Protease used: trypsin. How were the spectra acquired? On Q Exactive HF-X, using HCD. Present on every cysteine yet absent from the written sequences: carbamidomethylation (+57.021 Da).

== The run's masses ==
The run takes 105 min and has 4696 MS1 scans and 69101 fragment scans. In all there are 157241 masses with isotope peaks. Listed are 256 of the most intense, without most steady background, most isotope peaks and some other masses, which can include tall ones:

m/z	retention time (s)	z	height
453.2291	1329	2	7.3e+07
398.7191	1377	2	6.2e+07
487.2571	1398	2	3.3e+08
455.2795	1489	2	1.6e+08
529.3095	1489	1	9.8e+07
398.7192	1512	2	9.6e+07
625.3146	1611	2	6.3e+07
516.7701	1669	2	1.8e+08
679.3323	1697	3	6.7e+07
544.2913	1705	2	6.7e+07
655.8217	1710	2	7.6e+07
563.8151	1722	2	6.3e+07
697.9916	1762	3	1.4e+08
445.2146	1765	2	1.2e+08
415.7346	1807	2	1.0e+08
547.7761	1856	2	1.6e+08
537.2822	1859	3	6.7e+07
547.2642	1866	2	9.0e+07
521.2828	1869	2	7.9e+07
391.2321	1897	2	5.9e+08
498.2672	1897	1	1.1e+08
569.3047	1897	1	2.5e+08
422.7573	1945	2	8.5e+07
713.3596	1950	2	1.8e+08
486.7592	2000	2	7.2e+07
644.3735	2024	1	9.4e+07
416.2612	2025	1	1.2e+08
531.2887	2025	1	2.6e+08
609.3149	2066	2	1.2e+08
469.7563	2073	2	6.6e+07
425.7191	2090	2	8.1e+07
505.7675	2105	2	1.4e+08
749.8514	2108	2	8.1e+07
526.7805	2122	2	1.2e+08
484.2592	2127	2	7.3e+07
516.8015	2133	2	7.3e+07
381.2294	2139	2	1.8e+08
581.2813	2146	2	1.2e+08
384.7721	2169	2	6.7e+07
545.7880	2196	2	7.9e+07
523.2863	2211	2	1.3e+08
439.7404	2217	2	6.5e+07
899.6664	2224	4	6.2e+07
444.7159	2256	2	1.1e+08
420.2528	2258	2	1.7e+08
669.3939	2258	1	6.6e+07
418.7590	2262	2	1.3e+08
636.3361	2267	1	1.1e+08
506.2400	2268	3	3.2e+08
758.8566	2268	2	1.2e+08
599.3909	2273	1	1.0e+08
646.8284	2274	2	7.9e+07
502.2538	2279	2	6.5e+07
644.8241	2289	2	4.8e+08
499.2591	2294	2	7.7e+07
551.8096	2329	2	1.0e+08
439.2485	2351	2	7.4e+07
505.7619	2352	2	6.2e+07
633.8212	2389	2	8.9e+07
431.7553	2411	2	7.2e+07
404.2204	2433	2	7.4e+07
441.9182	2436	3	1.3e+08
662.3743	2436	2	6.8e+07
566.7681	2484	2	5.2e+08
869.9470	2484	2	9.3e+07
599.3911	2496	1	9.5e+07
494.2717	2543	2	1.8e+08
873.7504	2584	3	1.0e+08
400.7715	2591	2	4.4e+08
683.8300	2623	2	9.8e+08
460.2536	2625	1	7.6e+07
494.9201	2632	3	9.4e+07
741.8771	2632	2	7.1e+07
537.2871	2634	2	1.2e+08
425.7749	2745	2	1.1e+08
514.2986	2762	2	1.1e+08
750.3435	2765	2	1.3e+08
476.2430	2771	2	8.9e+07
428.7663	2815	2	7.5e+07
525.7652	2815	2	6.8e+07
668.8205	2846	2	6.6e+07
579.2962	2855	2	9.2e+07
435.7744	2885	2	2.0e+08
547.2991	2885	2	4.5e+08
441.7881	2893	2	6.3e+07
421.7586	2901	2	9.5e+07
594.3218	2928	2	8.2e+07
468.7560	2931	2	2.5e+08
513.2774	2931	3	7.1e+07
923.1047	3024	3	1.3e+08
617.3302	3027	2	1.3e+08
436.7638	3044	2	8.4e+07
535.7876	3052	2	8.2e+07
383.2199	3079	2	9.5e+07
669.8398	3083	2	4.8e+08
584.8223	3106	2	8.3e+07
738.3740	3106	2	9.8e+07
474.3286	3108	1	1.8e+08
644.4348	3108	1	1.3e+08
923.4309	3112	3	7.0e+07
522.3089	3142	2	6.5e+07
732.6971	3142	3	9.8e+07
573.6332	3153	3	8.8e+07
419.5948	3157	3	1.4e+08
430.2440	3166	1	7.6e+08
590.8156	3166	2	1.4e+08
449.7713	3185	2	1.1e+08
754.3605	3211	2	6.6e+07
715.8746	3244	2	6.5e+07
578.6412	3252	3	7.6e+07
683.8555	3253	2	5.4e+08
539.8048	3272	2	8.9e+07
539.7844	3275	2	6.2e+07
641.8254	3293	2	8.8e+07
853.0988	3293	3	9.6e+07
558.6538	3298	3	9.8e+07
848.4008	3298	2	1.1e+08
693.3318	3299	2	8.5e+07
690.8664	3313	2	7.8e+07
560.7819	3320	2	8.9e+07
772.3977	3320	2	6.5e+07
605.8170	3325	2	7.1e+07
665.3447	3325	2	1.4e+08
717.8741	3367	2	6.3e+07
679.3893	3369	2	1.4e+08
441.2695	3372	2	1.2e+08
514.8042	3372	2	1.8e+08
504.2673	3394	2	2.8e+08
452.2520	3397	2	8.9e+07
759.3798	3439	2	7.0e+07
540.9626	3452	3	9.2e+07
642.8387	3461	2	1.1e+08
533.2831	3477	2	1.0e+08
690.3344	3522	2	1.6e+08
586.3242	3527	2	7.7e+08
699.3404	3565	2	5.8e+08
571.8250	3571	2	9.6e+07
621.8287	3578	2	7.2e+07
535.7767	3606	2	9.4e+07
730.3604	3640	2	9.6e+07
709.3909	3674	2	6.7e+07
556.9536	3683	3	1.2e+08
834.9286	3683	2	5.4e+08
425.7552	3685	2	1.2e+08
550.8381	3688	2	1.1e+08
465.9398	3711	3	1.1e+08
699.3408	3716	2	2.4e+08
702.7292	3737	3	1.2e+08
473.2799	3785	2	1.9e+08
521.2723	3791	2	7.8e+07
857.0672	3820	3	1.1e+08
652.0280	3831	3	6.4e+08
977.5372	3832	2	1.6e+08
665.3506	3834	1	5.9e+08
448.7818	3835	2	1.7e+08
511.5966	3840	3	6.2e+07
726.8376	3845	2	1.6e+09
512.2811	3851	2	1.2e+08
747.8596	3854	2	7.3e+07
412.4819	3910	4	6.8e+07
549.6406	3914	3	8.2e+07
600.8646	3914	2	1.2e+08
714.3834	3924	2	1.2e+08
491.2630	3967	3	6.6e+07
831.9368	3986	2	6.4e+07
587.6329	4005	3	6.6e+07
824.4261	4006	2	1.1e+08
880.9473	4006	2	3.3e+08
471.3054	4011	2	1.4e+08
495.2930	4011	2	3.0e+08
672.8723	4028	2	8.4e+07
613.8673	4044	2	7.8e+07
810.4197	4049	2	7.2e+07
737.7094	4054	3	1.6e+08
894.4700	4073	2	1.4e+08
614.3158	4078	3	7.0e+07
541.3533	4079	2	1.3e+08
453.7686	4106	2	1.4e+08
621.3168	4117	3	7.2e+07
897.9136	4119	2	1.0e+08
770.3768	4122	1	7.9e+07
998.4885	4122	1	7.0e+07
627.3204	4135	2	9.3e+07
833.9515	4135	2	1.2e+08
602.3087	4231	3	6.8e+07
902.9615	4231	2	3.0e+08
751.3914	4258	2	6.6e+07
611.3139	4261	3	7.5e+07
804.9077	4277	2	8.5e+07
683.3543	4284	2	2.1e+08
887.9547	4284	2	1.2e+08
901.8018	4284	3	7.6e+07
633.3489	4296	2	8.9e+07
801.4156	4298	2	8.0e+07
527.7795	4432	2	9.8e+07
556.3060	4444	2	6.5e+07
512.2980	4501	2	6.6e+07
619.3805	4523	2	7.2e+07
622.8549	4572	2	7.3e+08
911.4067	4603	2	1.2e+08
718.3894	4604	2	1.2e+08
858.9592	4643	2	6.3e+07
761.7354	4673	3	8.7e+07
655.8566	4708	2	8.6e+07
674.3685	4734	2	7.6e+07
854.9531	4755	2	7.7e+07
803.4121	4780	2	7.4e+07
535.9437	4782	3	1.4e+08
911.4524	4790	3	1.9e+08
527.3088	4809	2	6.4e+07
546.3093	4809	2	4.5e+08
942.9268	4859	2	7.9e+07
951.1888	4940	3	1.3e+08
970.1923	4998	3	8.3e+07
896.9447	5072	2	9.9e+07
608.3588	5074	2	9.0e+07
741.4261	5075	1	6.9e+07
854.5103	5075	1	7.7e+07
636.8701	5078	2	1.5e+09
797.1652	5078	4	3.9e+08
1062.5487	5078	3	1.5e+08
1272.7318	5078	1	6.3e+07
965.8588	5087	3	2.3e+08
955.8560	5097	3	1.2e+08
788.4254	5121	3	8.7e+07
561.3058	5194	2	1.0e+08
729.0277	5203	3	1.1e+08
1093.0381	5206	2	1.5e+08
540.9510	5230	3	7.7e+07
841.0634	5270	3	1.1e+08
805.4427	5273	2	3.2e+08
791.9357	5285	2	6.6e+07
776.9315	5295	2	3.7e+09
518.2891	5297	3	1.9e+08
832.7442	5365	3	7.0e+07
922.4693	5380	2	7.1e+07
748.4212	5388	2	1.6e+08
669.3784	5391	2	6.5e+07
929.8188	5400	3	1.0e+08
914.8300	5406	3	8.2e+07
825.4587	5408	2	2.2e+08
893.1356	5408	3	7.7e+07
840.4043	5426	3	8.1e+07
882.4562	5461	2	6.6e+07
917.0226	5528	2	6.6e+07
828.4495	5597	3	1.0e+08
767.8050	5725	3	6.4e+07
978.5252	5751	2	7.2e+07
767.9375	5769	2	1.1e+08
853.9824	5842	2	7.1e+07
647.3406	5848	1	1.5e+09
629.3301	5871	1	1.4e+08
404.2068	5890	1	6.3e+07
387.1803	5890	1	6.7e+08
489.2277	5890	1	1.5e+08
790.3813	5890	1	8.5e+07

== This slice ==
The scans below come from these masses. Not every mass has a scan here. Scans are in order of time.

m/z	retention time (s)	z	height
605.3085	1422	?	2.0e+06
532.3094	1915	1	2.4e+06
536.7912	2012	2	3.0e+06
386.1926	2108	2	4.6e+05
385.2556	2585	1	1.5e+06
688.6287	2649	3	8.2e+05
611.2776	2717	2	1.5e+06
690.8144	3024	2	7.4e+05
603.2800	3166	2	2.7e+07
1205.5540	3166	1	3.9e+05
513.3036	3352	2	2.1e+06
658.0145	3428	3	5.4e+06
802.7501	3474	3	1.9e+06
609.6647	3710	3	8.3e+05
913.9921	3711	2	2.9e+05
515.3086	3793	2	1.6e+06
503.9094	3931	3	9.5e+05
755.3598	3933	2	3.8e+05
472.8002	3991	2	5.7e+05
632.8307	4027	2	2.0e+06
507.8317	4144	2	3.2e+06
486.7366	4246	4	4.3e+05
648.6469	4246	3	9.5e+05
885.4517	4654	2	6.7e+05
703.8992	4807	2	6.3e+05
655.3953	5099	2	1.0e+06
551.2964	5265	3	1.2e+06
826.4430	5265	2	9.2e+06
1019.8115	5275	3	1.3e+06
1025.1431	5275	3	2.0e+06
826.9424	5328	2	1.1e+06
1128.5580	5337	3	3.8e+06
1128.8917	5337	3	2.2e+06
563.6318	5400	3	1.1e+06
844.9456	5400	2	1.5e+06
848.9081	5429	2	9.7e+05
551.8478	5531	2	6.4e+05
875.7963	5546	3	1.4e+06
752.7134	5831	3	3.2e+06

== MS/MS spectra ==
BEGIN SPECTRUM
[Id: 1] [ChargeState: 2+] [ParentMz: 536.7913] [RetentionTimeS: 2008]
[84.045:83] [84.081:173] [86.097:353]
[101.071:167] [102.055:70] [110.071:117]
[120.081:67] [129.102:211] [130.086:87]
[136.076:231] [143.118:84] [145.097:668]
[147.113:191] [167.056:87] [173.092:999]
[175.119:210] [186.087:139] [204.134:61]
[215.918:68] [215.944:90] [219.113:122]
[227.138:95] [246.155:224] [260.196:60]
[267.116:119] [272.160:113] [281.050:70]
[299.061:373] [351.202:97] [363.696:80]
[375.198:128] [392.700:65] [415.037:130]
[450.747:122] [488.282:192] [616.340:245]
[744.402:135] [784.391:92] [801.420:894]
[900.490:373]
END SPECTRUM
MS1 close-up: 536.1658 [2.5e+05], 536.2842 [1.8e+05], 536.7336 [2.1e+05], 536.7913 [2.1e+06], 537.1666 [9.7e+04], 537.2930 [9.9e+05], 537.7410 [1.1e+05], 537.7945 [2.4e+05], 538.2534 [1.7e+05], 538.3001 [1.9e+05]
Shortlist:
#1 TAVGQQLEAR, very high
Fragment ions:
175.12,y1 +R
246.16,y2 +A
375.20,y3 +E
488.28,y4 +L
616.34,y5 +Q
744.40,y6 +Q
801.42,y7 +G
900.49,y8 +V
450.75,y8(2+)
173.09,b2 +TA
272.16,b3 +V
363.70,y6-18(2+)
784.39,y7-17
392.70,y7-17(2+)
145.10,a2
186.09,internal GQ
84.05,immonium E-18
86.10,immonium L/I
101.07,immonium Q
102.06,immonium E

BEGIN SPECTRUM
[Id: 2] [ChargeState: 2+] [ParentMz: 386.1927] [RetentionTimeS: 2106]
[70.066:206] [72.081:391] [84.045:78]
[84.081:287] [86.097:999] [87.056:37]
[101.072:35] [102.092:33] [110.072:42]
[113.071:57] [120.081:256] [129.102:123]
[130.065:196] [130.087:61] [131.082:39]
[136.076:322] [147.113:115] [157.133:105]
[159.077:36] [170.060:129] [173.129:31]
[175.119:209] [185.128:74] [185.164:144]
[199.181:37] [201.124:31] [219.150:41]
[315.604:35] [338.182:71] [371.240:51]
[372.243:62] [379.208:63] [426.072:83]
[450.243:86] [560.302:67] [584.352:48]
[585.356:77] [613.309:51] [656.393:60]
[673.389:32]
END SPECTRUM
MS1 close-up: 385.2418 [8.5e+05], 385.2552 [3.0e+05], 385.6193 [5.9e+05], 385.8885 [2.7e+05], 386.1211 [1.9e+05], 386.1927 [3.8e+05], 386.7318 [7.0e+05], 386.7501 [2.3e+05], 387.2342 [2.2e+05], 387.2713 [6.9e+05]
Shortlist:
#1 GTYAFGR, high
Fragment ions:
175.12,y1 +R
379.21,y3 +FG
450.24,y4 +A
613.31,y5 +Y
159.08,b2 +GT
131.08,a2
120.08,immonium F
136.08,immonium Y

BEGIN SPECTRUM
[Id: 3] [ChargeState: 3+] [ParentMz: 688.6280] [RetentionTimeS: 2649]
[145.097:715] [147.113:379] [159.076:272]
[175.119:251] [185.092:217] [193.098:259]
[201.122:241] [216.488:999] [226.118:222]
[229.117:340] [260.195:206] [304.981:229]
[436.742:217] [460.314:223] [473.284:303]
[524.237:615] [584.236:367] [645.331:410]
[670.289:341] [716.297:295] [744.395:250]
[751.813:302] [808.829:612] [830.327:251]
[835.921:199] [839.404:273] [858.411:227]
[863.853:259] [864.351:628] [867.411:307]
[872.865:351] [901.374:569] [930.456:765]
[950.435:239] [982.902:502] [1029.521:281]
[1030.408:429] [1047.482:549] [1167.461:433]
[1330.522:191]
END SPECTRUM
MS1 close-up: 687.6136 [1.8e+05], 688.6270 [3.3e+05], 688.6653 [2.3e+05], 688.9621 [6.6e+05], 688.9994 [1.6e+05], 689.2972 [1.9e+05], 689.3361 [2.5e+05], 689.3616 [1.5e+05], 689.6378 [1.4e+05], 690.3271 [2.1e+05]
Shortlist:
#1 VGYQNATYHE(me)GCFTCSR, low
Fragment ions:
175.12,y1 +R
670.29,y5
830.33,y6 +C
1030.41,y8 +E(me)G
1167.46,y9 +H
584.24,y9(2+)
1330.52,y10 +Y
716.30,y11(2+) +T
751.81,y12(2+) +A
808.83,y13(2+) +N
872.87,y14(2+) +Q
982.90,y16(2+) +GY
863.85,y14-18(2+)
864.35,y14-17(2+)

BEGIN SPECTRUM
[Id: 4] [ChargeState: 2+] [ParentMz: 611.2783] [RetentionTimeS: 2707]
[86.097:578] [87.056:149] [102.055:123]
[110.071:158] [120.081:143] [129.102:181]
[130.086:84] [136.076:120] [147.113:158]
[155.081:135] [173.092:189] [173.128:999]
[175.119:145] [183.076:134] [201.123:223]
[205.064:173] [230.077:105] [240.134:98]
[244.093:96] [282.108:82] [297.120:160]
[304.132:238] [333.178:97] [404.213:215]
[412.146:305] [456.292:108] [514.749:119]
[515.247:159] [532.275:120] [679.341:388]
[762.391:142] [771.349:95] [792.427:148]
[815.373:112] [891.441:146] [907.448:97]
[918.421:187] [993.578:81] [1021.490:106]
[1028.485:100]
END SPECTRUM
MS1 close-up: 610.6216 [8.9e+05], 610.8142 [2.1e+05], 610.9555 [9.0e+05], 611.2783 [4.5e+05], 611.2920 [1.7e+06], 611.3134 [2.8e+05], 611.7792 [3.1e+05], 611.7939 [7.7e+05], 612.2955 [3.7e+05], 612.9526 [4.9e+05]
Shortlist:
#1 M(ox)GVFSYSDTAK, high
Fragment ions:
147.11,y1 +K
771.35,y7
918.42,y8 +F
205.06,b2 +M(ox)G
304.13,b3 +V
129.10,y1-18
130.09,y1-17
201.12,y2-17
240.13,b3-64
120.08,immonium F
136.08,immonium Y
Another precursor seems to contribute: EANDLFQAGEK [z=2] - y3 333.18, y4 404.21, y5 532.28, y6 679.34, y7 792.43, y8 907.45, y9 1021.49

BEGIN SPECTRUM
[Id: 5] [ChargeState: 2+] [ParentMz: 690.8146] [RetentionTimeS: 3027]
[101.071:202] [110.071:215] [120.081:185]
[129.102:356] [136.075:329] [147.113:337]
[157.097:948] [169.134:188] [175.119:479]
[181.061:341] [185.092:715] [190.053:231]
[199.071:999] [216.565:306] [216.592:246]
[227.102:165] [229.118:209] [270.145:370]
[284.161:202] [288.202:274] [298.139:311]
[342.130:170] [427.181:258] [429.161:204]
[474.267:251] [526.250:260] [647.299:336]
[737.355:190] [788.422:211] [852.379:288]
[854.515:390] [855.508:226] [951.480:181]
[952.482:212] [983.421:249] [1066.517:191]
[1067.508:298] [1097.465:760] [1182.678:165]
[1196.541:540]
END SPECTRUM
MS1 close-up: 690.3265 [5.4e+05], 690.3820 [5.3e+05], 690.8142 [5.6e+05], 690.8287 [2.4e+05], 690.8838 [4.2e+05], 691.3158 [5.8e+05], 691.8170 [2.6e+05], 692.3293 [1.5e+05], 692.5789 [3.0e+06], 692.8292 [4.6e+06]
Shortlist:
#1 SPVNMDDNYGLR, very high
Fragment ions:
175.12,y1 +R
288.20,y2 +L
737.36,y6
852.38,y7 +D
983.42,y8 +M
1097.47,y9 +N
1196.54,y10 +V
647.30,y11(2+) +P
185.09,b2 +SP
284.16,b3 +V
157.10,a2
136.08,immonium Y

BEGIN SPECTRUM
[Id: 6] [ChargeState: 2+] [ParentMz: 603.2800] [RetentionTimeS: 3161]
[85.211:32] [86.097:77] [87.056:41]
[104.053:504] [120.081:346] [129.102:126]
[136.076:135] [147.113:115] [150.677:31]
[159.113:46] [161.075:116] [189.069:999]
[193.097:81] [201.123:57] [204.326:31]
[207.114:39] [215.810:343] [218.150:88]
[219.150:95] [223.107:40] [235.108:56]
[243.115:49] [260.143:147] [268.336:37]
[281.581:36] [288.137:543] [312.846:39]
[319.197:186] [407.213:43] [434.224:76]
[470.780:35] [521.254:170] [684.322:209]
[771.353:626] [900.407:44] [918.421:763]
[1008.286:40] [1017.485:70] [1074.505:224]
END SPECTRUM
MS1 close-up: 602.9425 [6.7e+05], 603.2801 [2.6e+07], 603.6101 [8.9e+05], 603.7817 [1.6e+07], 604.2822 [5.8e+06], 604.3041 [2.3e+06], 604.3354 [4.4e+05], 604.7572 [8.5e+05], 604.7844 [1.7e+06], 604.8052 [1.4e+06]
Compared with scan 4, the neutral mass is about 16.00 Da lighter. The peaks in common include scan 4's y1, y7 and y8. Shifted by that mass: that scan's b2 to 189.07, b3 to 288.14.
Shortlist:
#1 MGVFSYSDTAK, very high
Fragment ions:
147.11,y1 +K
218.15,y2 +A
319.20,y3 +T
434.22,y4 +D
521.25,y5 +S
684.32,y6 +Y
771.35,y7 +S
918.42,y8 +F
1017.49,y9 +V
1074.51,y10 +G
189.07,b2 +MG
288.14,b3 +V
129.10,y1-18
201.12,y2-17
900.41,y8-18
161.08,a2
260.14,a3
207.11,internal FS-28
235.11,internal FS
104.05,immonium M
120.08,immonium F
136.08,immonium Y

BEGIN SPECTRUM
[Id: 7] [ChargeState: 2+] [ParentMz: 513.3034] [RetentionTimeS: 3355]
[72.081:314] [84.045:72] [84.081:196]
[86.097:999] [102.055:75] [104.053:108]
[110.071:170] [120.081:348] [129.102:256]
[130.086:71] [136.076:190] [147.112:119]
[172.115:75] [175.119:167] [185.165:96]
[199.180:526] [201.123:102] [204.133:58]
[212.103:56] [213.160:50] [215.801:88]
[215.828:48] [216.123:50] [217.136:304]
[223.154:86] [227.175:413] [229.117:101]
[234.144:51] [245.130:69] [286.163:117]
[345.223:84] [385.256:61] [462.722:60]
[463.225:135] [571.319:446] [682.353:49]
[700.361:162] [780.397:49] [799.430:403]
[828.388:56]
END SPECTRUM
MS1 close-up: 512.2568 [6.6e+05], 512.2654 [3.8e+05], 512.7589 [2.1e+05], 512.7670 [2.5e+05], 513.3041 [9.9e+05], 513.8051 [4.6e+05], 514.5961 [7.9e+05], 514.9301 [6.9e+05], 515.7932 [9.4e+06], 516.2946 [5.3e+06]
Shortlist:
#1 LLVEPEGIR, very high
Fragment ions:
175.12,y1 +R
345.22,y3 +GI
571.32,y5 +PE
286.16,y5(2+)
700.36,y6 +E
799.43,y7 +V
227.18,b2 +LL
682.35,y6-18
199.18,a2
185.17,internal LV-28
201.12,internal VE-28
213.16,internal LV
229.12,internal VE
72.08,immonium V
84.05,immonium E-18
86.10,immonium L/I
102.06,immonium E

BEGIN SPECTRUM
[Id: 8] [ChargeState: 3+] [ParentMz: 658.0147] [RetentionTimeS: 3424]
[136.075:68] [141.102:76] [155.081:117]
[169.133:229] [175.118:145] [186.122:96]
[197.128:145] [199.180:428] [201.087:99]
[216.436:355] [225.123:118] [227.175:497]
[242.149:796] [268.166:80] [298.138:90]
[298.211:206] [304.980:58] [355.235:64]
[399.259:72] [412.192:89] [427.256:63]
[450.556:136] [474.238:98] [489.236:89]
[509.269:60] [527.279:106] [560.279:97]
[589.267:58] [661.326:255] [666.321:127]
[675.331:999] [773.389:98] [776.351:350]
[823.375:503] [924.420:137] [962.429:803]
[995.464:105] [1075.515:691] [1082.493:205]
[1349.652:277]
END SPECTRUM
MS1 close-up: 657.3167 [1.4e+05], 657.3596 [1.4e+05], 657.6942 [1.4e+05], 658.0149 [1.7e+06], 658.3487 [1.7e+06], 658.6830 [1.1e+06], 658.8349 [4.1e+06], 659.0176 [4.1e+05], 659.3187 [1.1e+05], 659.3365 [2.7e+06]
Shortlist: not identified

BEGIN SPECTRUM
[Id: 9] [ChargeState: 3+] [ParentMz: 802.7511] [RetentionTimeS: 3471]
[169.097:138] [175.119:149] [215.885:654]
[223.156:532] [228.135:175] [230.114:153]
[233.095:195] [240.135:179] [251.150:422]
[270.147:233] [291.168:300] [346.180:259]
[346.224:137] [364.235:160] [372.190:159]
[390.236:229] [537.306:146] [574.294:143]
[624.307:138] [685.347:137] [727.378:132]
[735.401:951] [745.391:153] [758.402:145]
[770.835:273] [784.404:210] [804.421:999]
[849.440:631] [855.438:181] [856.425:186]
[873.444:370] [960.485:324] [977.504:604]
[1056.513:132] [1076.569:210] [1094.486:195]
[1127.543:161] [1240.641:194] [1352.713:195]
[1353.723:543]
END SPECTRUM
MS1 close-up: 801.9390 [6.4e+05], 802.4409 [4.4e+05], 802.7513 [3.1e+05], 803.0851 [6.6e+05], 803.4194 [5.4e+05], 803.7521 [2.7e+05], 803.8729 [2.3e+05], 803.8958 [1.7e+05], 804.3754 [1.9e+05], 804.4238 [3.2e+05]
Shortlist:
#1 EKNPLYQPATSTVQNPTFVGSK, high
Fragment ions:
291.17,y3 +GSK
390.24,y4 +V
537.31,y5 +F
735.40,y7 +PT
849.44,y8 +N
977.50,y9 +Q
1076.57,y10 +V
372.19,b3 +EKN
745.39,b6 +PLY
873.44,b7 +Q
960.49,y9-17
624.31,y12-17(2+)
758.40,y15-18(2+)
240.14,b2-18
727.38,b6-18
855.44,b7-18
856.43,b7-17
169.10,internal PA
228.14,internal VQ
270.15,internal PAT

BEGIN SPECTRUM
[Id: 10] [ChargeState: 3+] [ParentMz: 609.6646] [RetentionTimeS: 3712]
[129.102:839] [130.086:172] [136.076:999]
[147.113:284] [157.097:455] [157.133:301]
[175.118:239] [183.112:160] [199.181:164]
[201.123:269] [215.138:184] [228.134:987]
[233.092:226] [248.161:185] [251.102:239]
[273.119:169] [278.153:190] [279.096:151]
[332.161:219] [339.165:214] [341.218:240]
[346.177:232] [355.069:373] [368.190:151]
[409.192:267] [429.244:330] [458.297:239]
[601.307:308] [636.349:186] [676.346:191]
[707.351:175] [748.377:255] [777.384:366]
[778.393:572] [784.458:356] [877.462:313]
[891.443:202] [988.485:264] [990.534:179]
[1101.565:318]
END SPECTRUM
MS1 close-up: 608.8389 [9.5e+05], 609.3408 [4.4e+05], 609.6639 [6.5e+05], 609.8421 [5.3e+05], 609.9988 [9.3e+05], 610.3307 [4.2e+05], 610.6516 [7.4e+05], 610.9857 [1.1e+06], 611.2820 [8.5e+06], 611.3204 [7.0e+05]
Shortlist:
#1 GVAIGNTILTYSAHPANK, high
Fragment ions:
147.11,y1 +K
429.24,y4 +PAN
988.49,y9
1101.57,y10 +L
157.10,b2 +GV
228.13,b3 +A
341.22,b4 +I
130.09,y1-17
707.35,y7-17
129.10,a2
215.14,internal TI
233.09,internal YS-18
251.10,internal YS
273.12,internal GNT
136.08,immonium Y

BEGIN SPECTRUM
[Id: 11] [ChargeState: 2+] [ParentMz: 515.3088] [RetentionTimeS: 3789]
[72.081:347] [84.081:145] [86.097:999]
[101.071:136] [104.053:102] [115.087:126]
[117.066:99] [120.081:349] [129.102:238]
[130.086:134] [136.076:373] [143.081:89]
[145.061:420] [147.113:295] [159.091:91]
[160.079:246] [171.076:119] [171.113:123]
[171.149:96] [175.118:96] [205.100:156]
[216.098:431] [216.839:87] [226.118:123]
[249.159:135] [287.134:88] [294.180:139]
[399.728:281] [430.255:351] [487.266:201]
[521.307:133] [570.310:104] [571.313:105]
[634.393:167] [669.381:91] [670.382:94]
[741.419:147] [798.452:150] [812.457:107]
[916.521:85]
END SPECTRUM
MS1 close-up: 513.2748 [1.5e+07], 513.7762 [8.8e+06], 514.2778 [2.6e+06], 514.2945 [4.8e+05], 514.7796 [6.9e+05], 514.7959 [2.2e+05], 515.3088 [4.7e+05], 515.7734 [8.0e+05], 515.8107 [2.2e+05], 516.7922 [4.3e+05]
Shortlist:
#1 IGPQIAGFVK, very high
Fragment ions:
147.11,y1 +K
521.31,y5
634.39,y6 +I
430.26,y8(2+) +PQ
916.52,y9 +G
171.11,b2 +IG
129.10,y1-18
130.09,y1-17
72.08,immonium V
84.08,immonium K-17
86.10,immonium L/I
101.07,immonium Q
120.08,immonium F

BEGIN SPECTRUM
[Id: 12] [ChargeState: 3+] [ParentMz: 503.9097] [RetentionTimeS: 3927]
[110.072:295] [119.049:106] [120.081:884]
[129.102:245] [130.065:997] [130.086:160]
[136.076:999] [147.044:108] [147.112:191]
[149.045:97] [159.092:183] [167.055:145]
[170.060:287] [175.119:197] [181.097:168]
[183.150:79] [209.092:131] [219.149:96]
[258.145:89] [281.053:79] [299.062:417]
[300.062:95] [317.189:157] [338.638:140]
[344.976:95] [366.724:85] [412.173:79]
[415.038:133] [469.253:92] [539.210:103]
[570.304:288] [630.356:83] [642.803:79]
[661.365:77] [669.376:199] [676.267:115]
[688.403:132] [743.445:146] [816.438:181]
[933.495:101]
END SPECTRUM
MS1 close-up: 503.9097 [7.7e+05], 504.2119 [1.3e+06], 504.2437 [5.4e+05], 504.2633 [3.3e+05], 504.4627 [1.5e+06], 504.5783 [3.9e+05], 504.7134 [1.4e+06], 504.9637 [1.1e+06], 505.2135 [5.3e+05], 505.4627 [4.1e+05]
Shortlist:
#1 QPSDEHFVTFFR, very high
Fragment ions:
175.12,y1 +R
469.25,y3 +FF
570.30,y4 +T
669.38,y5 +V
816.44,y6 +F
642.80,y10(2+)
209.09,b2-17
539.21,b5-18
676.27,b6-18
338.64,b6-18(2+)
412.17,b7-18(2+)
110.07,immonium H
120.08,immonium F

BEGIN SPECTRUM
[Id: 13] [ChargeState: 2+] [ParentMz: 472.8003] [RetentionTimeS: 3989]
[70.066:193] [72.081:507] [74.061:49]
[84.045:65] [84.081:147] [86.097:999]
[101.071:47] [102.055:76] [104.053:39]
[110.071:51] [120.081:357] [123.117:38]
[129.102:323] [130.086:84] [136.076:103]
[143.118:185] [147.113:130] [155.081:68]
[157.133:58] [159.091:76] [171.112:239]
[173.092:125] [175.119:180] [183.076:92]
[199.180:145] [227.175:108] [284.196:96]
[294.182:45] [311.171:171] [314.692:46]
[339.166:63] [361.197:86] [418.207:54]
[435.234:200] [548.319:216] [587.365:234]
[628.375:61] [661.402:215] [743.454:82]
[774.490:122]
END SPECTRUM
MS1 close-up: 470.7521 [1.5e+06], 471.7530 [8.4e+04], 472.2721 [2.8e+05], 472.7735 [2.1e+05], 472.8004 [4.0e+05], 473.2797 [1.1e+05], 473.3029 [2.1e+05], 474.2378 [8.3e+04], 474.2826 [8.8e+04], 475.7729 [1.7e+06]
Shortlist:
#1 VAIIIPYR, very high
Fragment ions:
175.12,y1 +R
435.23,y3 +PY
548.32,y4 +I
661.40,y5 +I
774.49,y6 +I
171.11,b2 +VA
284.20,b3 +I
418.21,y3-17
143.12,a2
199.18,internal II-28
227.18,internal II
70.07,immonium P
72.08,immonium V
86.10,immonium L/I
136.08,immonium Y

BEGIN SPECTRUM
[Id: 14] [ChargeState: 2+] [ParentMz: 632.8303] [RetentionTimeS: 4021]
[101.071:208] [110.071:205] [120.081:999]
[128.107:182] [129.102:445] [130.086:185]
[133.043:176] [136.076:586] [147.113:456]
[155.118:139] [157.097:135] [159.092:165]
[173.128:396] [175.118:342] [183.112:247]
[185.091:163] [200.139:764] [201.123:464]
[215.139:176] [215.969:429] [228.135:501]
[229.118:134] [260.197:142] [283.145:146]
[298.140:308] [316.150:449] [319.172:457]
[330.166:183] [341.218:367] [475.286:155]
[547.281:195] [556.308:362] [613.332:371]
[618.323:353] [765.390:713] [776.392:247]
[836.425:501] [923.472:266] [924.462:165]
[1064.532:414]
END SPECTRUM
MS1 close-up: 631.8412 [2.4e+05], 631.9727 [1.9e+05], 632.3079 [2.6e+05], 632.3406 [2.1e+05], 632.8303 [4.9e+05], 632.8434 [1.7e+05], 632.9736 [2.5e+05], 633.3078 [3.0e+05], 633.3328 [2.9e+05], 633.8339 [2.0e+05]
Shortlist:
#1 VTDLAFALDGSR, very high
Fragment ions:
175.12,y1 +R
319.17,y3 +GS
547.28,y5 +LD
618.32,y6 +A
765.39,y7 +F
836.43,y8 +A
1064.53,y10 +DL
201.12,b2 +VT
316.15,b3 +D
183.11,b2-18
298.14,b3-18
173.13,a2
229.12,internal DL
330.17,internal TDL
120.08,immonium F

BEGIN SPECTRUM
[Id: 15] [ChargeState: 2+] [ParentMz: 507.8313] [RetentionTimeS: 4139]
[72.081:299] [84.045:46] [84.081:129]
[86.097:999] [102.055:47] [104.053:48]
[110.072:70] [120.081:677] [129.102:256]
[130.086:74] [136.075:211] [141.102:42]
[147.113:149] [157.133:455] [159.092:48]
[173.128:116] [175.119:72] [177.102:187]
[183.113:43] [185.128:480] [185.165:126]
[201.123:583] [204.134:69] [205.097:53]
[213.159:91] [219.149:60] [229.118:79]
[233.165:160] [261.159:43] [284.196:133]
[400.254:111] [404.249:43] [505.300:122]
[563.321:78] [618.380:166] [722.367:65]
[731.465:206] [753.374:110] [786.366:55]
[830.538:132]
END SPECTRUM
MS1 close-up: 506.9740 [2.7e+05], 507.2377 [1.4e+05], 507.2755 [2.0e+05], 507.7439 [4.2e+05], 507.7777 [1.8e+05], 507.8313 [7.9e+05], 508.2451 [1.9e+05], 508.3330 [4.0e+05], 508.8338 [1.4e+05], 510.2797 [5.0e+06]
Shortlist:
#1 ALVLLTSVAK, very high
Fragment ions:
147.11,y1 +K
404.25,y4 +SVA
505.30,y5 +T
618.38,y6 +L
731.47,y7 +L
830.54,y8 +V
185.13,b2 +AL
284.20,b3 +V
129.10,y1-18
130.09,y1-17
201.12,y2-17
157.13,a2
185.17,internal LV-28
213.16,internal LV
72.08,immonium V
84.08,immonium K-17
86.10,immonium L/I

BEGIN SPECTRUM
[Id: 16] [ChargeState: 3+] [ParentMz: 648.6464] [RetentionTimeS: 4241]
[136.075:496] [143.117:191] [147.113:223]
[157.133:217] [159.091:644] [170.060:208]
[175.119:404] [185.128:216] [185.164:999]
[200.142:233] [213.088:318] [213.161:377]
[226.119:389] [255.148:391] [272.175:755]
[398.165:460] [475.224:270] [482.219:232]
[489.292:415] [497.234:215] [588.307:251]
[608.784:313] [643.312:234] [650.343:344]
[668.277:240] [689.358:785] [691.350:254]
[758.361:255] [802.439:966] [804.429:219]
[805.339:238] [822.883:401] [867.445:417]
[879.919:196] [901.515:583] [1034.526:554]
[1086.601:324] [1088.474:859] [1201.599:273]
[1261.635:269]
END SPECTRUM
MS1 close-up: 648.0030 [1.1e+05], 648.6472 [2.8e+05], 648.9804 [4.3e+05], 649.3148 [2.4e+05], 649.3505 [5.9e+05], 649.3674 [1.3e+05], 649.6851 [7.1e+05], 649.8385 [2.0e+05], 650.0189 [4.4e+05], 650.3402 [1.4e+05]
Shortlist:
#1 WLEALDKPWHADCFR, very high
Fragment ions:
175.12,y1 +R
482.22,y3 +CF
668.28,y5 +AD
805.34,y6 +H
1088.47,y8 +PW
608.78,y9(2+) +K
758.36,y12(2+) +ALD
822.88,y13(2+) +E
272.18,a2
159.09,immonium W

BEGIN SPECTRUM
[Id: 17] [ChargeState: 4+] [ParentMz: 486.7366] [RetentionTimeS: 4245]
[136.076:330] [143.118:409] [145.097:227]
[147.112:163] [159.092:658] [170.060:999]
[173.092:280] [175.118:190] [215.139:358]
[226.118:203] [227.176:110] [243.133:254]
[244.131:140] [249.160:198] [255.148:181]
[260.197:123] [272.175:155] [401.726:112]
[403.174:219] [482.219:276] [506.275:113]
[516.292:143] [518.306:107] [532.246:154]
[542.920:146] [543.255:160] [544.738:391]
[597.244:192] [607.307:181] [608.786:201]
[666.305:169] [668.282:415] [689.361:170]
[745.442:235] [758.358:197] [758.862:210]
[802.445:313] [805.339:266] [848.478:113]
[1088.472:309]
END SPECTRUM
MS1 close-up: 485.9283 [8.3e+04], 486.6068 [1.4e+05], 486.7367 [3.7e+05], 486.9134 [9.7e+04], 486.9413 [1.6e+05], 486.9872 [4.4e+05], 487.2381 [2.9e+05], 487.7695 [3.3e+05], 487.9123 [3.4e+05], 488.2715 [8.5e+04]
The same neutral mass as scan 16, in a different charge state and at about the same time. The peaks in common include that scan's y1, y3, y5, y6, y8, y9(2+) and y12(2+).
Shortlist:
#1 WLEALDKPWHADCFR, very high
Fragment ions:
175.12,y1 +R
482.22,y3 +CF
597.24,y4 +D
668.28,y5 +A
805.34,y6 +H
403.17,y6(2+)
1088.47,y8 +PW
544.74,y8(2+)
608.79,y9(2+) +K
666.31,y10(2+) +D
758.36,y12(2+) +AL
272.18,a2
159.09,immonium W
758.86,y12(2+) 13C

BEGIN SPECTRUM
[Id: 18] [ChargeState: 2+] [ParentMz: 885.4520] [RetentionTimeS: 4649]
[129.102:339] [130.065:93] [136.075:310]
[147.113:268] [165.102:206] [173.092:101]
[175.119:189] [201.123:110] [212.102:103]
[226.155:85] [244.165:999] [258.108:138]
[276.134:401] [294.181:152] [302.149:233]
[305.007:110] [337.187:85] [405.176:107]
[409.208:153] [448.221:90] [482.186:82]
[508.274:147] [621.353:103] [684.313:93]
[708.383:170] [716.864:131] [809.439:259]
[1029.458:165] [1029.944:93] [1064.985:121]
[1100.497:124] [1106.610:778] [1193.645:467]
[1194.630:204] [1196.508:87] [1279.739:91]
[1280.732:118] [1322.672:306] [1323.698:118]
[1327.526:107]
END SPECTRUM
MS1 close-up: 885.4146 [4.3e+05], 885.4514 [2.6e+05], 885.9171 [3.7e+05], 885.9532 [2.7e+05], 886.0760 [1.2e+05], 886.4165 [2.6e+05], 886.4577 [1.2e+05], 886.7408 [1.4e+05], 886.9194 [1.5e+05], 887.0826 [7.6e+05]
Shortlist:
#1 ATFQESPTVTSLVDFK, very high
Fragment ions:
147.11,y1 +K
294.18,y2 +F
409.21,y3 +D
508.27,y4 +V
621.35,y5 +L
708.38,y6 +S
809.44,y7 +T
1106.61,y10 +PTV
1193.65,y11 +S
1322.67,y12 +E
173.09,b2 +AT
448.22,b4 +FQ
129.10,y1-18
716.86,y13-18(2+)
302.15,b3-18
201.12,internal TV
258.11,internal QE
276.13,internal FQ
405.18,internal FQE

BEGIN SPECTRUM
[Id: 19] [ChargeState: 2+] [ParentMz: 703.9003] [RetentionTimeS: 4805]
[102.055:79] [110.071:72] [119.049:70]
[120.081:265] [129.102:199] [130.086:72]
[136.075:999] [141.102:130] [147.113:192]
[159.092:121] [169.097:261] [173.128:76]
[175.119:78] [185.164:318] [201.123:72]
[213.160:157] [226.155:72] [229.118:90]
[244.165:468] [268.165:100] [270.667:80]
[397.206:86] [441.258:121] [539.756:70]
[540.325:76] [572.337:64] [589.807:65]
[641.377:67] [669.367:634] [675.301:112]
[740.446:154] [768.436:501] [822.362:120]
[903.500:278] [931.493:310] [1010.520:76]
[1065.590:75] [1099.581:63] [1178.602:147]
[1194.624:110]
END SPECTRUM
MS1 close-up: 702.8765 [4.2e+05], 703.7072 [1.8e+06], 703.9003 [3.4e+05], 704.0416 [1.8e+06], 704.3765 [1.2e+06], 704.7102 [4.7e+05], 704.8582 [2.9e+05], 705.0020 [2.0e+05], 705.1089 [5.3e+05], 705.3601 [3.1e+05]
Shortlist: no reliable match

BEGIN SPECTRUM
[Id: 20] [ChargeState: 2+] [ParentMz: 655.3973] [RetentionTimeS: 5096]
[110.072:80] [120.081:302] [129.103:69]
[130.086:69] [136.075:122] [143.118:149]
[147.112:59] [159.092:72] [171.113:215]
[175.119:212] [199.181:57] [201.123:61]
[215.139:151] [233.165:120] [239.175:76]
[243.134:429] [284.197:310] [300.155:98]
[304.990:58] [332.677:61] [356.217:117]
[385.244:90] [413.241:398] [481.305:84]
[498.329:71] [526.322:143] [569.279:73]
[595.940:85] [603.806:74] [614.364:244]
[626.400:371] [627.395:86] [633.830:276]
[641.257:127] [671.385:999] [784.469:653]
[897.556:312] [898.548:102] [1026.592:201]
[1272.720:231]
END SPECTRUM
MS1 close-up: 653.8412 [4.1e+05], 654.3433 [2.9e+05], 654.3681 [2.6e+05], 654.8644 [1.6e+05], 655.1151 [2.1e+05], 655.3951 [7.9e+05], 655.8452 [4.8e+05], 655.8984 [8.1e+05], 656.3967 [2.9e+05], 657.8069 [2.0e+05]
Shortlist:
#1 GILEILGPTGIAR, very high
Fragment ions:
175.12,y1 +R
614.36,y6
671.39,y7 +G
784.47,y8 +L
897.56,y9 +I
1026.59,y10 +E
171.11,b2 +GI
284.20,b3 +L
413.24,b4 +E
526.32,b5 +I
143.12,a2
385.24,a4
498.33,a5
215.14,internal LE-28
243.13,internal LE
356.22,internal ILE

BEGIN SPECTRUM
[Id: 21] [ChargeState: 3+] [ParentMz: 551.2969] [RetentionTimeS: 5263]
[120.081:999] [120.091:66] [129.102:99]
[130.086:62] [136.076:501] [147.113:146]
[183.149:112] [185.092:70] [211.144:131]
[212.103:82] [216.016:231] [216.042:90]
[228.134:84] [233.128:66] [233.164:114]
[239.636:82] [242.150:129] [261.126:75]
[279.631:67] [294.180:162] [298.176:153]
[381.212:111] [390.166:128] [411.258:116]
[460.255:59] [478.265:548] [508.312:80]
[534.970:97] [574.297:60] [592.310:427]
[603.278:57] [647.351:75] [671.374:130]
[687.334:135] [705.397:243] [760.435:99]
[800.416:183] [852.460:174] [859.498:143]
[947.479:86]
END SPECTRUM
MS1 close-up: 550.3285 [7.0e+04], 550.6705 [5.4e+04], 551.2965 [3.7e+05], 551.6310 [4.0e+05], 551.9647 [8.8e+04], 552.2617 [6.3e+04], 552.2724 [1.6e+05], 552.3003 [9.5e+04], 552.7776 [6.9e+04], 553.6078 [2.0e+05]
Shortlist:
#1 IPISPYEFLNPSFK, very high
Fragment ions:
147.11,y1 +K
294.18,y2 +F
381.21,y3 +S
478.27,y4 +P
239.64,y4(2+)
592.31,y5 +N
705.40,y6 +L
852.46,y7 +F
211.14,b2 +IP
411.26,b4 +IS
508.31,b5 +P
671.37,b6 +Y
800.42,b7 +E
947.48,b8 +F
129.10,y1-18
130.09,y1-17
460.26,y4-18
574.30,y5-18
183.15,a2
185.09,internal SP
212.10,internal NP
228.13,internal LN
298.18,internal PIS
390.17,internal PYE
687.33,internal PISPYE
120.08,immonium F
136.08,immonium Y

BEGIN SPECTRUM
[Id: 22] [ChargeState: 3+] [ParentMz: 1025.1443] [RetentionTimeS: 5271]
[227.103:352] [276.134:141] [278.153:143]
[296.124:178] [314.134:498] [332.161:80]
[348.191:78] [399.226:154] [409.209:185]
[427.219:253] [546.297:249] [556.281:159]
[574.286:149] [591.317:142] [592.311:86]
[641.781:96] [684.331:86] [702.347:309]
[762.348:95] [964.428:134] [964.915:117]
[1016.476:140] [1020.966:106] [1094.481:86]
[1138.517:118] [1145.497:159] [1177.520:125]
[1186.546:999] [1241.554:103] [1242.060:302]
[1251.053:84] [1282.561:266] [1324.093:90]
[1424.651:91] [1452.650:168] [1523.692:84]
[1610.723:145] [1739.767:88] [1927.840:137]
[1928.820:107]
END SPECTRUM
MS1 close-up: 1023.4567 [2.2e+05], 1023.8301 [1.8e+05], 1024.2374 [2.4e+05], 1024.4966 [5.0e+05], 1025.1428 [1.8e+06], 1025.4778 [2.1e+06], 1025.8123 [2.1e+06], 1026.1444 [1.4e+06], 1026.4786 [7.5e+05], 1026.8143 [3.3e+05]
Shortlist:
#1 P(ox)EALFQPSFLGMESAGIHETCYNSIMK, very high
Fragment ions:
278.15,y2 +MK
592.31,y5 +NSI
1145.50,y9
1282.56,y10 +H
641.78,y10(2+)
1452.65,y12 +GI
1523.69,y13 +A
762.35,y13(2+)
1610.72,y14 +S
1739.77,y15 +E
1927.84,y17 +GM
964.43,y17(2+)
1020.97,y18(2+) +L
1094.48,y19(2+) +F
1186.55,y21(2+) +PS
1324.09,y23(2+) +FQ
314.13,b3 +P(ox)EA
427.22,b4 +L
574.29,b5 +F
702.35,b6 +Q
1241.55,b22(2+)
1177.52,y21-18(2+)
1242.06,y22-17(2+)
296.12,b3-18
409.21,b4-18
556.28,b5-18
684.33,b6-18
1016.48,b9-17
399.23,a4
276.13,internal FQ
332.16,internal PSF
348.19,internal SFL

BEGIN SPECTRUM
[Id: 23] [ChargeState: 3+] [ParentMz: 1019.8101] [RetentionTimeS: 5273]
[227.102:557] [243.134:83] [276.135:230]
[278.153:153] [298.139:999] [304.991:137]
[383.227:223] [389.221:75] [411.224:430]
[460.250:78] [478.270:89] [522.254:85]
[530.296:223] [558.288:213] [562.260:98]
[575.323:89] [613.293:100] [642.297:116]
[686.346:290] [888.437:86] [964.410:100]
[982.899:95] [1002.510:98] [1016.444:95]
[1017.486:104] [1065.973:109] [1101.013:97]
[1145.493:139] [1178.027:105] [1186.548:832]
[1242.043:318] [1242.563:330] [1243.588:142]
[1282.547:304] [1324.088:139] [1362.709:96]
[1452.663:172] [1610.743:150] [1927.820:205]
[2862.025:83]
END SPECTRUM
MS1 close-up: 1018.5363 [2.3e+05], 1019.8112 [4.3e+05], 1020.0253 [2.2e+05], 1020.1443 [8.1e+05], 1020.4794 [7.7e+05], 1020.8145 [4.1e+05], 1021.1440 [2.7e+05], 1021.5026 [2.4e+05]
Against scan 22, this peptide measures about 16.00 Da lighter. The peaks in common include scan 22's y9, y10, y12, y14, y17, y17(2+), y21(2+) and y23(2+). Moved by the same mass: that scan's b3 to 298.14, b4 to 411.22, b5 to 558.29, b6 to 686.35.
Shortlist:
#1 PEALFQPSFLGMESAGIHETCYNSIMK, very high
Fragment ions:
278.15,y2 +MK
478.27,y4 +SI
1016.44,y8
1145.49,y9 +E
1282.55,y10 +H
1452.66,y12 +GI
1610.74,y14 +SA
1927.82,y17 +GME
964.41,y17(2+)
1186.55,y21(2+)
1324.09,y23(2+) +FQ
227.10,b2 +PE
298.14,b3 +A
411.22,b4 +L
558.29,b5 +F
686.35,b6 +Q
1017.49,b9 +PSF
460.25,y4-18
1178.03,y21-17(2+)
1242.04,y22-17(2+)
383.23,a4
530.30,a5
276.14,internal FQ

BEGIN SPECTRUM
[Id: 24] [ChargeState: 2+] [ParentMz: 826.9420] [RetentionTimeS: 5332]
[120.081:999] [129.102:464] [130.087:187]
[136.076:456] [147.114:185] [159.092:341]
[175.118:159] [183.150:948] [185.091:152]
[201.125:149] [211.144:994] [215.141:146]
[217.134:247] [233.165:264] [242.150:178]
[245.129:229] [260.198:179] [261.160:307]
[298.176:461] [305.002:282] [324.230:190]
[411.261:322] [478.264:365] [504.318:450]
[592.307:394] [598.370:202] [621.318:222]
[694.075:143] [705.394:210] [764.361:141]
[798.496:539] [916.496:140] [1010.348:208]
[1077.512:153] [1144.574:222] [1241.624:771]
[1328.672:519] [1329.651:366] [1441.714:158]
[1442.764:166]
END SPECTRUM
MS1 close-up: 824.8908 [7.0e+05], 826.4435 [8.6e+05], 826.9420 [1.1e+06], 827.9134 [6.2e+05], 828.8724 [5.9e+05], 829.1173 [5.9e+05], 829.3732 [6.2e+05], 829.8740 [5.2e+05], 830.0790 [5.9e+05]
Shortlist:
#1 IPISPYEFLNPSFK isolated at M+1, very high
Fragment ions:
147.11,y1 +K
478.26,y4 +PSF
592.31,y5 +N
705.39,y6 +L
1144.57,y9 +YEF
1241.62,y10 +P
621.32,y10(2+)
1328.67,y11 +S
1441.71,y12 +I
211.14,b2 +IP
324.23,b3 +I
411.26,b4 +S
129.10,y1-18
130.09,y1-17
183.15,a2
185.09,internal SP
201.13,internal IS
233.17,internal FL-28
261.16,internal FL
298.18,internal PIS
764.36,internal PYEFLN
120.08,immonium F
136.08,immonium Y

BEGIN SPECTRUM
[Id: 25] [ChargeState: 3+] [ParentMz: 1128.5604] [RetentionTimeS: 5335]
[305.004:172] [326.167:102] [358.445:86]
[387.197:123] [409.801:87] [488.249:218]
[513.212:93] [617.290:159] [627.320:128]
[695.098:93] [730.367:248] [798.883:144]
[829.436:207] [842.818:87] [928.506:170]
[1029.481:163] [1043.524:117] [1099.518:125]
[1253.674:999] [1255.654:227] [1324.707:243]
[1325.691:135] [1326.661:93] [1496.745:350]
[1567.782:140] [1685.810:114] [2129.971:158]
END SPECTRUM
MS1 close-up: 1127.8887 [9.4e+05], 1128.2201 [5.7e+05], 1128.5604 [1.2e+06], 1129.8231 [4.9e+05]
Shortlist:
#1 APLFESAPTHFTVDTAEAGDAPLDVVIETPDR isolated at M+2, high
Fragment ions:
387.20,y3 +PDR
488.25,y4 +T
617.29,y5 +E
730.37,y6 +I
829.44,y7 +V
928.51,y8 +V
1043.52,y9 +D
1253.67,y11 +PL
1324.71,y12 +A
1496.75,y14 +GD
1567.78,y15 +A
1685.81,b16
1029.48,b20(2+)
1326.66,b26(2+)
627.32,b6-18
798.88,b15-18(2+)

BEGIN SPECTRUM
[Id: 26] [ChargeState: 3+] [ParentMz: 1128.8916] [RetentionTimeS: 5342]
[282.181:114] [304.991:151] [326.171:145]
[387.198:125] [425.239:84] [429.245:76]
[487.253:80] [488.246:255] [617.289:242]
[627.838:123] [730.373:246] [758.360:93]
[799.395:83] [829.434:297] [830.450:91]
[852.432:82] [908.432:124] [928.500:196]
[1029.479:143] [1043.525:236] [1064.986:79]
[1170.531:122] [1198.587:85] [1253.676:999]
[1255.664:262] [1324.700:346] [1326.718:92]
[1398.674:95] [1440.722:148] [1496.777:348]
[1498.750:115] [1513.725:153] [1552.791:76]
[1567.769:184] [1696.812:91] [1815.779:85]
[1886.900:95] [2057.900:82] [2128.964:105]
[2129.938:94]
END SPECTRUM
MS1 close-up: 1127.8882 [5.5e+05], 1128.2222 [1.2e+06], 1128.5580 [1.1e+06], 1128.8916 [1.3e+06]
Shortlist:
#1 APLFESAPTHFTVDTAEAGDAPLDVVIETPDR isolated at M+3, very high
Fragment ions:
387.20,y3 +PDR
488.25,y4 +T
617.29,y5 +E
730.37,y6 +I
829.43,y7 +V
928.50,y8 +V
1043.53,y9 +D
1253.68,y11 +PL
1324.70,y12 +A
1496.78,y14 +GD
1567.77,y15 +A
1696.81,y16 +E
282.18,b3 +APL
429.25,b4 +F
1198.59,b11
1513.73,b14 +TVD
1029.48,b20(2+)
2128.96,b21 +A
1064.99,b21(2+)
326.17,internal PLD
425.24,internal PLDV
487.25,internal PLFE

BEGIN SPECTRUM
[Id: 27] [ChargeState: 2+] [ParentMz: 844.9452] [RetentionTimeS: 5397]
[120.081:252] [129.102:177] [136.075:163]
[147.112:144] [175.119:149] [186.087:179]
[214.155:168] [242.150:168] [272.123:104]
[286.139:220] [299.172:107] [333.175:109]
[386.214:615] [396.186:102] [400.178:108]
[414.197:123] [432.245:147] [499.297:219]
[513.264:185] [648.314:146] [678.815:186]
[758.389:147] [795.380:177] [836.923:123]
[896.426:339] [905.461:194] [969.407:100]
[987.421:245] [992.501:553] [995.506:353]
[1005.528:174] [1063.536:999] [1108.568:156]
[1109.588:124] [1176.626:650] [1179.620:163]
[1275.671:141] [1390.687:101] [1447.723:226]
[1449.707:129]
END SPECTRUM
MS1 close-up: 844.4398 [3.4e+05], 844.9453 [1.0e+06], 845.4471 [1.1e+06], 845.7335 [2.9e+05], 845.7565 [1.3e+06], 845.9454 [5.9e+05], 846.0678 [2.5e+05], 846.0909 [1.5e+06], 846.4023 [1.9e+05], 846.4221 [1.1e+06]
Shortlist:
#1 GAIGDVIASFCVLPNR, very high
Fragment ions:
175.12,y1 +R
386.21,y3 +PN
499.30,y4 +L
758.39,y6 +CV
905.46,y7 +F
992.50,y8 +S
1063.54,y9 +A
1176.63,y10 +I
1275.67,y11 +V
1447.72,y13 +GD
242.15,b3 +GAI
299.17,b4 +G
414.20,b5 +D
513.26,b6 +V
396.19,b5-18
214.16,a3
272.12,internal GDV
286.14,internal IGD
120.08,immonium F

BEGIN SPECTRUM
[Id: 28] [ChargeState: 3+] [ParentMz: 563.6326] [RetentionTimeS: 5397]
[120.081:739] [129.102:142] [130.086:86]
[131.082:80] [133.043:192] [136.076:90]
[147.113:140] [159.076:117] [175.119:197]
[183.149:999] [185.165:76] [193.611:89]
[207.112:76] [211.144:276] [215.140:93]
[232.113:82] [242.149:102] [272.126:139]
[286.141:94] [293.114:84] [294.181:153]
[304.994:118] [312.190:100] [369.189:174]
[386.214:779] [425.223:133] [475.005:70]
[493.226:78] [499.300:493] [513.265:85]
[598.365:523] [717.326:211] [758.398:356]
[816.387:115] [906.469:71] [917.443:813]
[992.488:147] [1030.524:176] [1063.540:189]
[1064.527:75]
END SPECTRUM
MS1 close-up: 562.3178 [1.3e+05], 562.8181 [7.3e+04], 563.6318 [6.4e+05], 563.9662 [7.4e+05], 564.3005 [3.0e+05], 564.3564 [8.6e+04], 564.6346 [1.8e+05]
Same neutral mass as scan 27, in a different charge state and at about the same time. The peaks in common include scan 27's b3, b6, y1, y3, y4, y6, y8 and y9.
Shortlist:
#1 GAIGDVIASFCVLPNR, very high
Fragment ions:
175.12,y1 +R
386.21,y3 +PN
193.61,y3(2+)
499.30,y4 +L
598.37,y5 +V
758.40,y6 +C
992.49,y8 +SF
1063.54,y9 +A
242.15,b3 +GAI
513.27,b6 +GDV
369.19,y3-17
131.08,internal AS-28
159.08,internal AS
183.15,internal LP-28
211.14,internal LP
272.13,internal GDV
286.14,internal IGD
120.08,immonium F
133.04,immonium C(cam)

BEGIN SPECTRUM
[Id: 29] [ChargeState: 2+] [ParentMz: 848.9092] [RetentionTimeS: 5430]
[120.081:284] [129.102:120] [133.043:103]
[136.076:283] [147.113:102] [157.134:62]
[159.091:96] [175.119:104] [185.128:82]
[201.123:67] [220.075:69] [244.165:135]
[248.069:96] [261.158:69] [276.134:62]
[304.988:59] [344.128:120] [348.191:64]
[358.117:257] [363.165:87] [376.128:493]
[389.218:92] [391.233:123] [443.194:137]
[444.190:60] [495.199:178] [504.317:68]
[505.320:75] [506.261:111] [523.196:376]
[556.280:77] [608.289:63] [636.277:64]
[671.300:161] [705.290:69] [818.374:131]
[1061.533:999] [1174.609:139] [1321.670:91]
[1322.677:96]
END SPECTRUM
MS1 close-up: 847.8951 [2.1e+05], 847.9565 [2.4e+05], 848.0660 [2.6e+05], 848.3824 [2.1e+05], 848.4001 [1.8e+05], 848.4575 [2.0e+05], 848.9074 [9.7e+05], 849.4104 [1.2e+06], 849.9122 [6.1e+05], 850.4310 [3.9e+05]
Shortlist:
#1 CSQFIPMDVIDFPK, very high
Fragment ions:
147.11,y1 +K
244.17,y2 +P
391.23,y3 +F
506.26,y4 +D
1061.53,y9
1174.61,y10 +I
248.07,b2 +CS
376.13,b3 +Q
523.20,b4 +F
636.28,b5 +I
129.10,y1-18
358.12,b3-18
133.04,a1
220.08,a2
495.20,a4
608.29,a5
261.16,internal FI
276.13,internal QF
344.13,internal PMD
363.17,internal SQF
389.22,internal QFI
443.19,internal PMDV
556.28,internal PMDVI
120.08,immonium F

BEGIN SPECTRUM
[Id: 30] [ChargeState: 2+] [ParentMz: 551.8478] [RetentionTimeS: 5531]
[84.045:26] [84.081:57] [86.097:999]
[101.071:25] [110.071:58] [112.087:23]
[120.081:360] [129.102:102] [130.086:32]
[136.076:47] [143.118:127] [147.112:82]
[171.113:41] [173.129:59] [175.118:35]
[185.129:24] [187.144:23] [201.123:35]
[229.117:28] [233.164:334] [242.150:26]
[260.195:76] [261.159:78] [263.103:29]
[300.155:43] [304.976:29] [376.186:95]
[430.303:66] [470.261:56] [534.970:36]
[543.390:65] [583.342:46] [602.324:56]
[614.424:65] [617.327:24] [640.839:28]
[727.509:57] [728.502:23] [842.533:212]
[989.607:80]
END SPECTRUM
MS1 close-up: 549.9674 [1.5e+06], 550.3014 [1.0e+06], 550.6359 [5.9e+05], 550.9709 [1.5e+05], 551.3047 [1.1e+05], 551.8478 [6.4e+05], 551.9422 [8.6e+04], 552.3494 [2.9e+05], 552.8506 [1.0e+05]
Shortlist:
#1 IFDLALGILK, very high
Fragment ions:
147.11,y1 +K
260.20,y2 +L
430.30,y4 +GI
543.39,y5 +L
614.42,y6 +A
727.51,y7 +L
842.53,y8 +D
989.61,y9 +F
261.16,b2 +IF
376.19,b3 +D
129.10,y1-18
130.09,y1-17
233.16,a2
143.12,internal LG-28
171.11,internal LG
185.13,internal LA
201.12,internal DL-28
229.12,internal DL
242.15,internal ALG
263.10,internal FD
300.16,internal DLA
84.08,immonium K-17
86.10,immonium L/I
120.08,immonium F

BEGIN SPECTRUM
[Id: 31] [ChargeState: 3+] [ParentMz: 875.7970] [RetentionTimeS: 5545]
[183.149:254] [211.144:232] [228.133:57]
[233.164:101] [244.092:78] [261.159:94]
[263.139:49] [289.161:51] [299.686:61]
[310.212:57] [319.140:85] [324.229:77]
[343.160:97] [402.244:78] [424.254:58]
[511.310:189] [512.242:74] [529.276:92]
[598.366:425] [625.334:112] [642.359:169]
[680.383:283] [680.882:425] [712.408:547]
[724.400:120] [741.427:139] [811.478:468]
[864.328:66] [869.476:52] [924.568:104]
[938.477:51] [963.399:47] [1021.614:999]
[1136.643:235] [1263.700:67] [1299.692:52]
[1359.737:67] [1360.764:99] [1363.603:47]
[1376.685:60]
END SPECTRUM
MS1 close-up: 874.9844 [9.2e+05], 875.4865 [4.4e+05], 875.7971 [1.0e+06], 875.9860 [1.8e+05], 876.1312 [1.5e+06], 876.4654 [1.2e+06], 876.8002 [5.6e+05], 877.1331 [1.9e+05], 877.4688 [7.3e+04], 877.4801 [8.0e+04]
Shortlist:
#1 FGNPLLVQDVENYDPIVNPVLNR, very high
Fragment ions:
289.16,y2 +NR
402.24,y3 +L
598.37,y5 +PV
299.69,y5(2+)
712.41,y6 +N
811.48,y7 +V
924.57,y8 +I
1021.61,y9 +P
511.31,y9(2+)
1136.64,y10 +D
1299.69,y11 +Y
319.14,b3 +FGN
529.28,b5 +PL
642.36,b6 +L
741.43,b7 +V
625.33,b6-17
724.40,b7-17
183.15,internal PL-28
211.14,internal PL
228.13,internal VQ
244.09,internal QD
310.21,internal PIV
324.23,internal PLL
343.16,internal VQD
424.25,internal PIVN

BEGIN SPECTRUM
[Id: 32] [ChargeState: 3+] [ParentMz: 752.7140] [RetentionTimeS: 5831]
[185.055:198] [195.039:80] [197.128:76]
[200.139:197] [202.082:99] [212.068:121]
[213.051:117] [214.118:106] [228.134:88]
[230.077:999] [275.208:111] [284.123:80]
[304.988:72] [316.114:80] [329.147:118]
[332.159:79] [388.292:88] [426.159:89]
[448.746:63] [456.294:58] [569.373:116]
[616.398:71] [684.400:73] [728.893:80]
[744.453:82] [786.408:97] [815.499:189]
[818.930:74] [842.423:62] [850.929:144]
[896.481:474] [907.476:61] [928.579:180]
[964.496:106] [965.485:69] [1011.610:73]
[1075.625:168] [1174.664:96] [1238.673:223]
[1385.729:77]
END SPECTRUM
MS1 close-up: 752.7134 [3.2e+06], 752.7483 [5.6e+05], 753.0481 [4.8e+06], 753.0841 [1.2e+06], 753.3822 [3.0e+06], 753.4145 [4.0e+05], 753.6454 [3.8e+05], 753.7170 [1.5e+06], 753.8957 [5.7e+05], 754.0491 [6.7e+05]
Shortlist:
#1 DNVNIEDAFYM(ox)LAQDILKK, very high
Fragment ions:
275.21,y2 +KK
388.29,y3 +L
616.40,y5 +DI
744.45,y6 +Q
815.50,y7 +A
928.58,y8 +L
1075.63,y9 +M(ox)
1238.67,y10 +Y
1385.73,y11 +F
728.89,y12(2+) +A
786.41,y13(2+) +D
850.93,y14(2+) +E
907.48,y15(2+) +I
964.50,y16(2+) +N
230.08,b2 +DN
329.15,b3 +V
818.93,y14-64(2+)
842.42,y14-17(2+)
212.07,b2-18
213.05,b2-17
426.16,b4-17
202.08,a2
200.14,internal NI-28
214.12,internal NV
228.13,internal NI
316.11,internal EDA

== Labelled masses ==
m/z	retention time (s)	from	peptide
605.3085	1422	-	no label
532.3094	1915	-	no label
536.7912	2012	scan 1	TAVGQQLEAR
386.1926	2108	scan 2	GTYAFGR
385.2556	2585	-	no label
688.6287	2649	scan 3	VGYQNATYHE(me)GCFTCSR (only a guess)
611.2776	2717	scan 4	M(ox)GVFSYSDTAK
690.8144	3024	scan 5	SPVNMDDNYGLR
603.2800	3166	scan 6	MGVFSYSDTAK
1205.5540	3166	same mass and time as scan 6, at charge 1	MGVFSYSDTAK
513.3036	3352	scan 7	LLVEPEGIR
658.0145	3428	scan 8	no label
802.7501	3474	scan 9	EKNPLYQPATSTVQNPTFVGSK
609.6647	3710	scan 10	GVAIGNTILTYSAHPANK
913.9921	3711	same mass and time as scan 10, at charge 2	GVAIGNTILTYSAHPANK
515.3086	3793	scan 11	IGPQIAGFVK
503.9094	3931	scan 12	QPSDEHFVTFFR
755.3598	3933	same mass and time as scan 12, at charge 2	QPSDEHFVTFFR
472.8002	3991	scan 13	VAIIIPYR
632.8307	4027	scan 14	VTDLAFALDGSR
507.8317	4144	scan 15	ALVLLTSVAK
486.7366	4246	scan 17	WLEALDKPWHADCFR
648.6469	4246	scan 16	WLEALDKPWHADCFR
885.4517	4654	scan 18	ATFQESPTVTSLVDFK
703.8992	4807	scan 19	no label
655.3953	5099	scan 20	GILEILGPTGIAR
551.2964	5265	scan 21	IPISPYEFLNPSFK
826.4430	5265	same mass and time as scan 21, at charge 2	IPISPYEFLNPSFK
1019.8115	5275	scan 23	PEALFQPSFLGMESAGIHETCYNSIMK
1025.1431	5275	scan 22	P(ox)EALFQPSFLGMESAGIHETCYNSIMK
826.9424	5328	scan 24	IPISPYEFLNPSFK isolated at M+1
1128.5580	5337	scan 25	APLFESAPTHFTVDTAEAGDAPLDVVIETPDR isolated at M+2
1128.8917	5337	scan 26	APLFESAPTHFTVDTAEAGDAPLDVVIETPDR isolated at M+3
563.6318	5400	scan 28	GAIGDVIASFCVLPNR
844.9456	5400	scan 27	GAIGDVIASFCVLPNR
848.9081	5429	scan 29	CSQFIPMDVIDFPK
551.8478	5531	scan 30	IFDLALGILK
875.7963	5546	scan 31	FGNPLLVQDVENYDPIVNPVLNR
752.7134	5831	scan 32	DNVNIEDAFYM(ox)LAQDILKK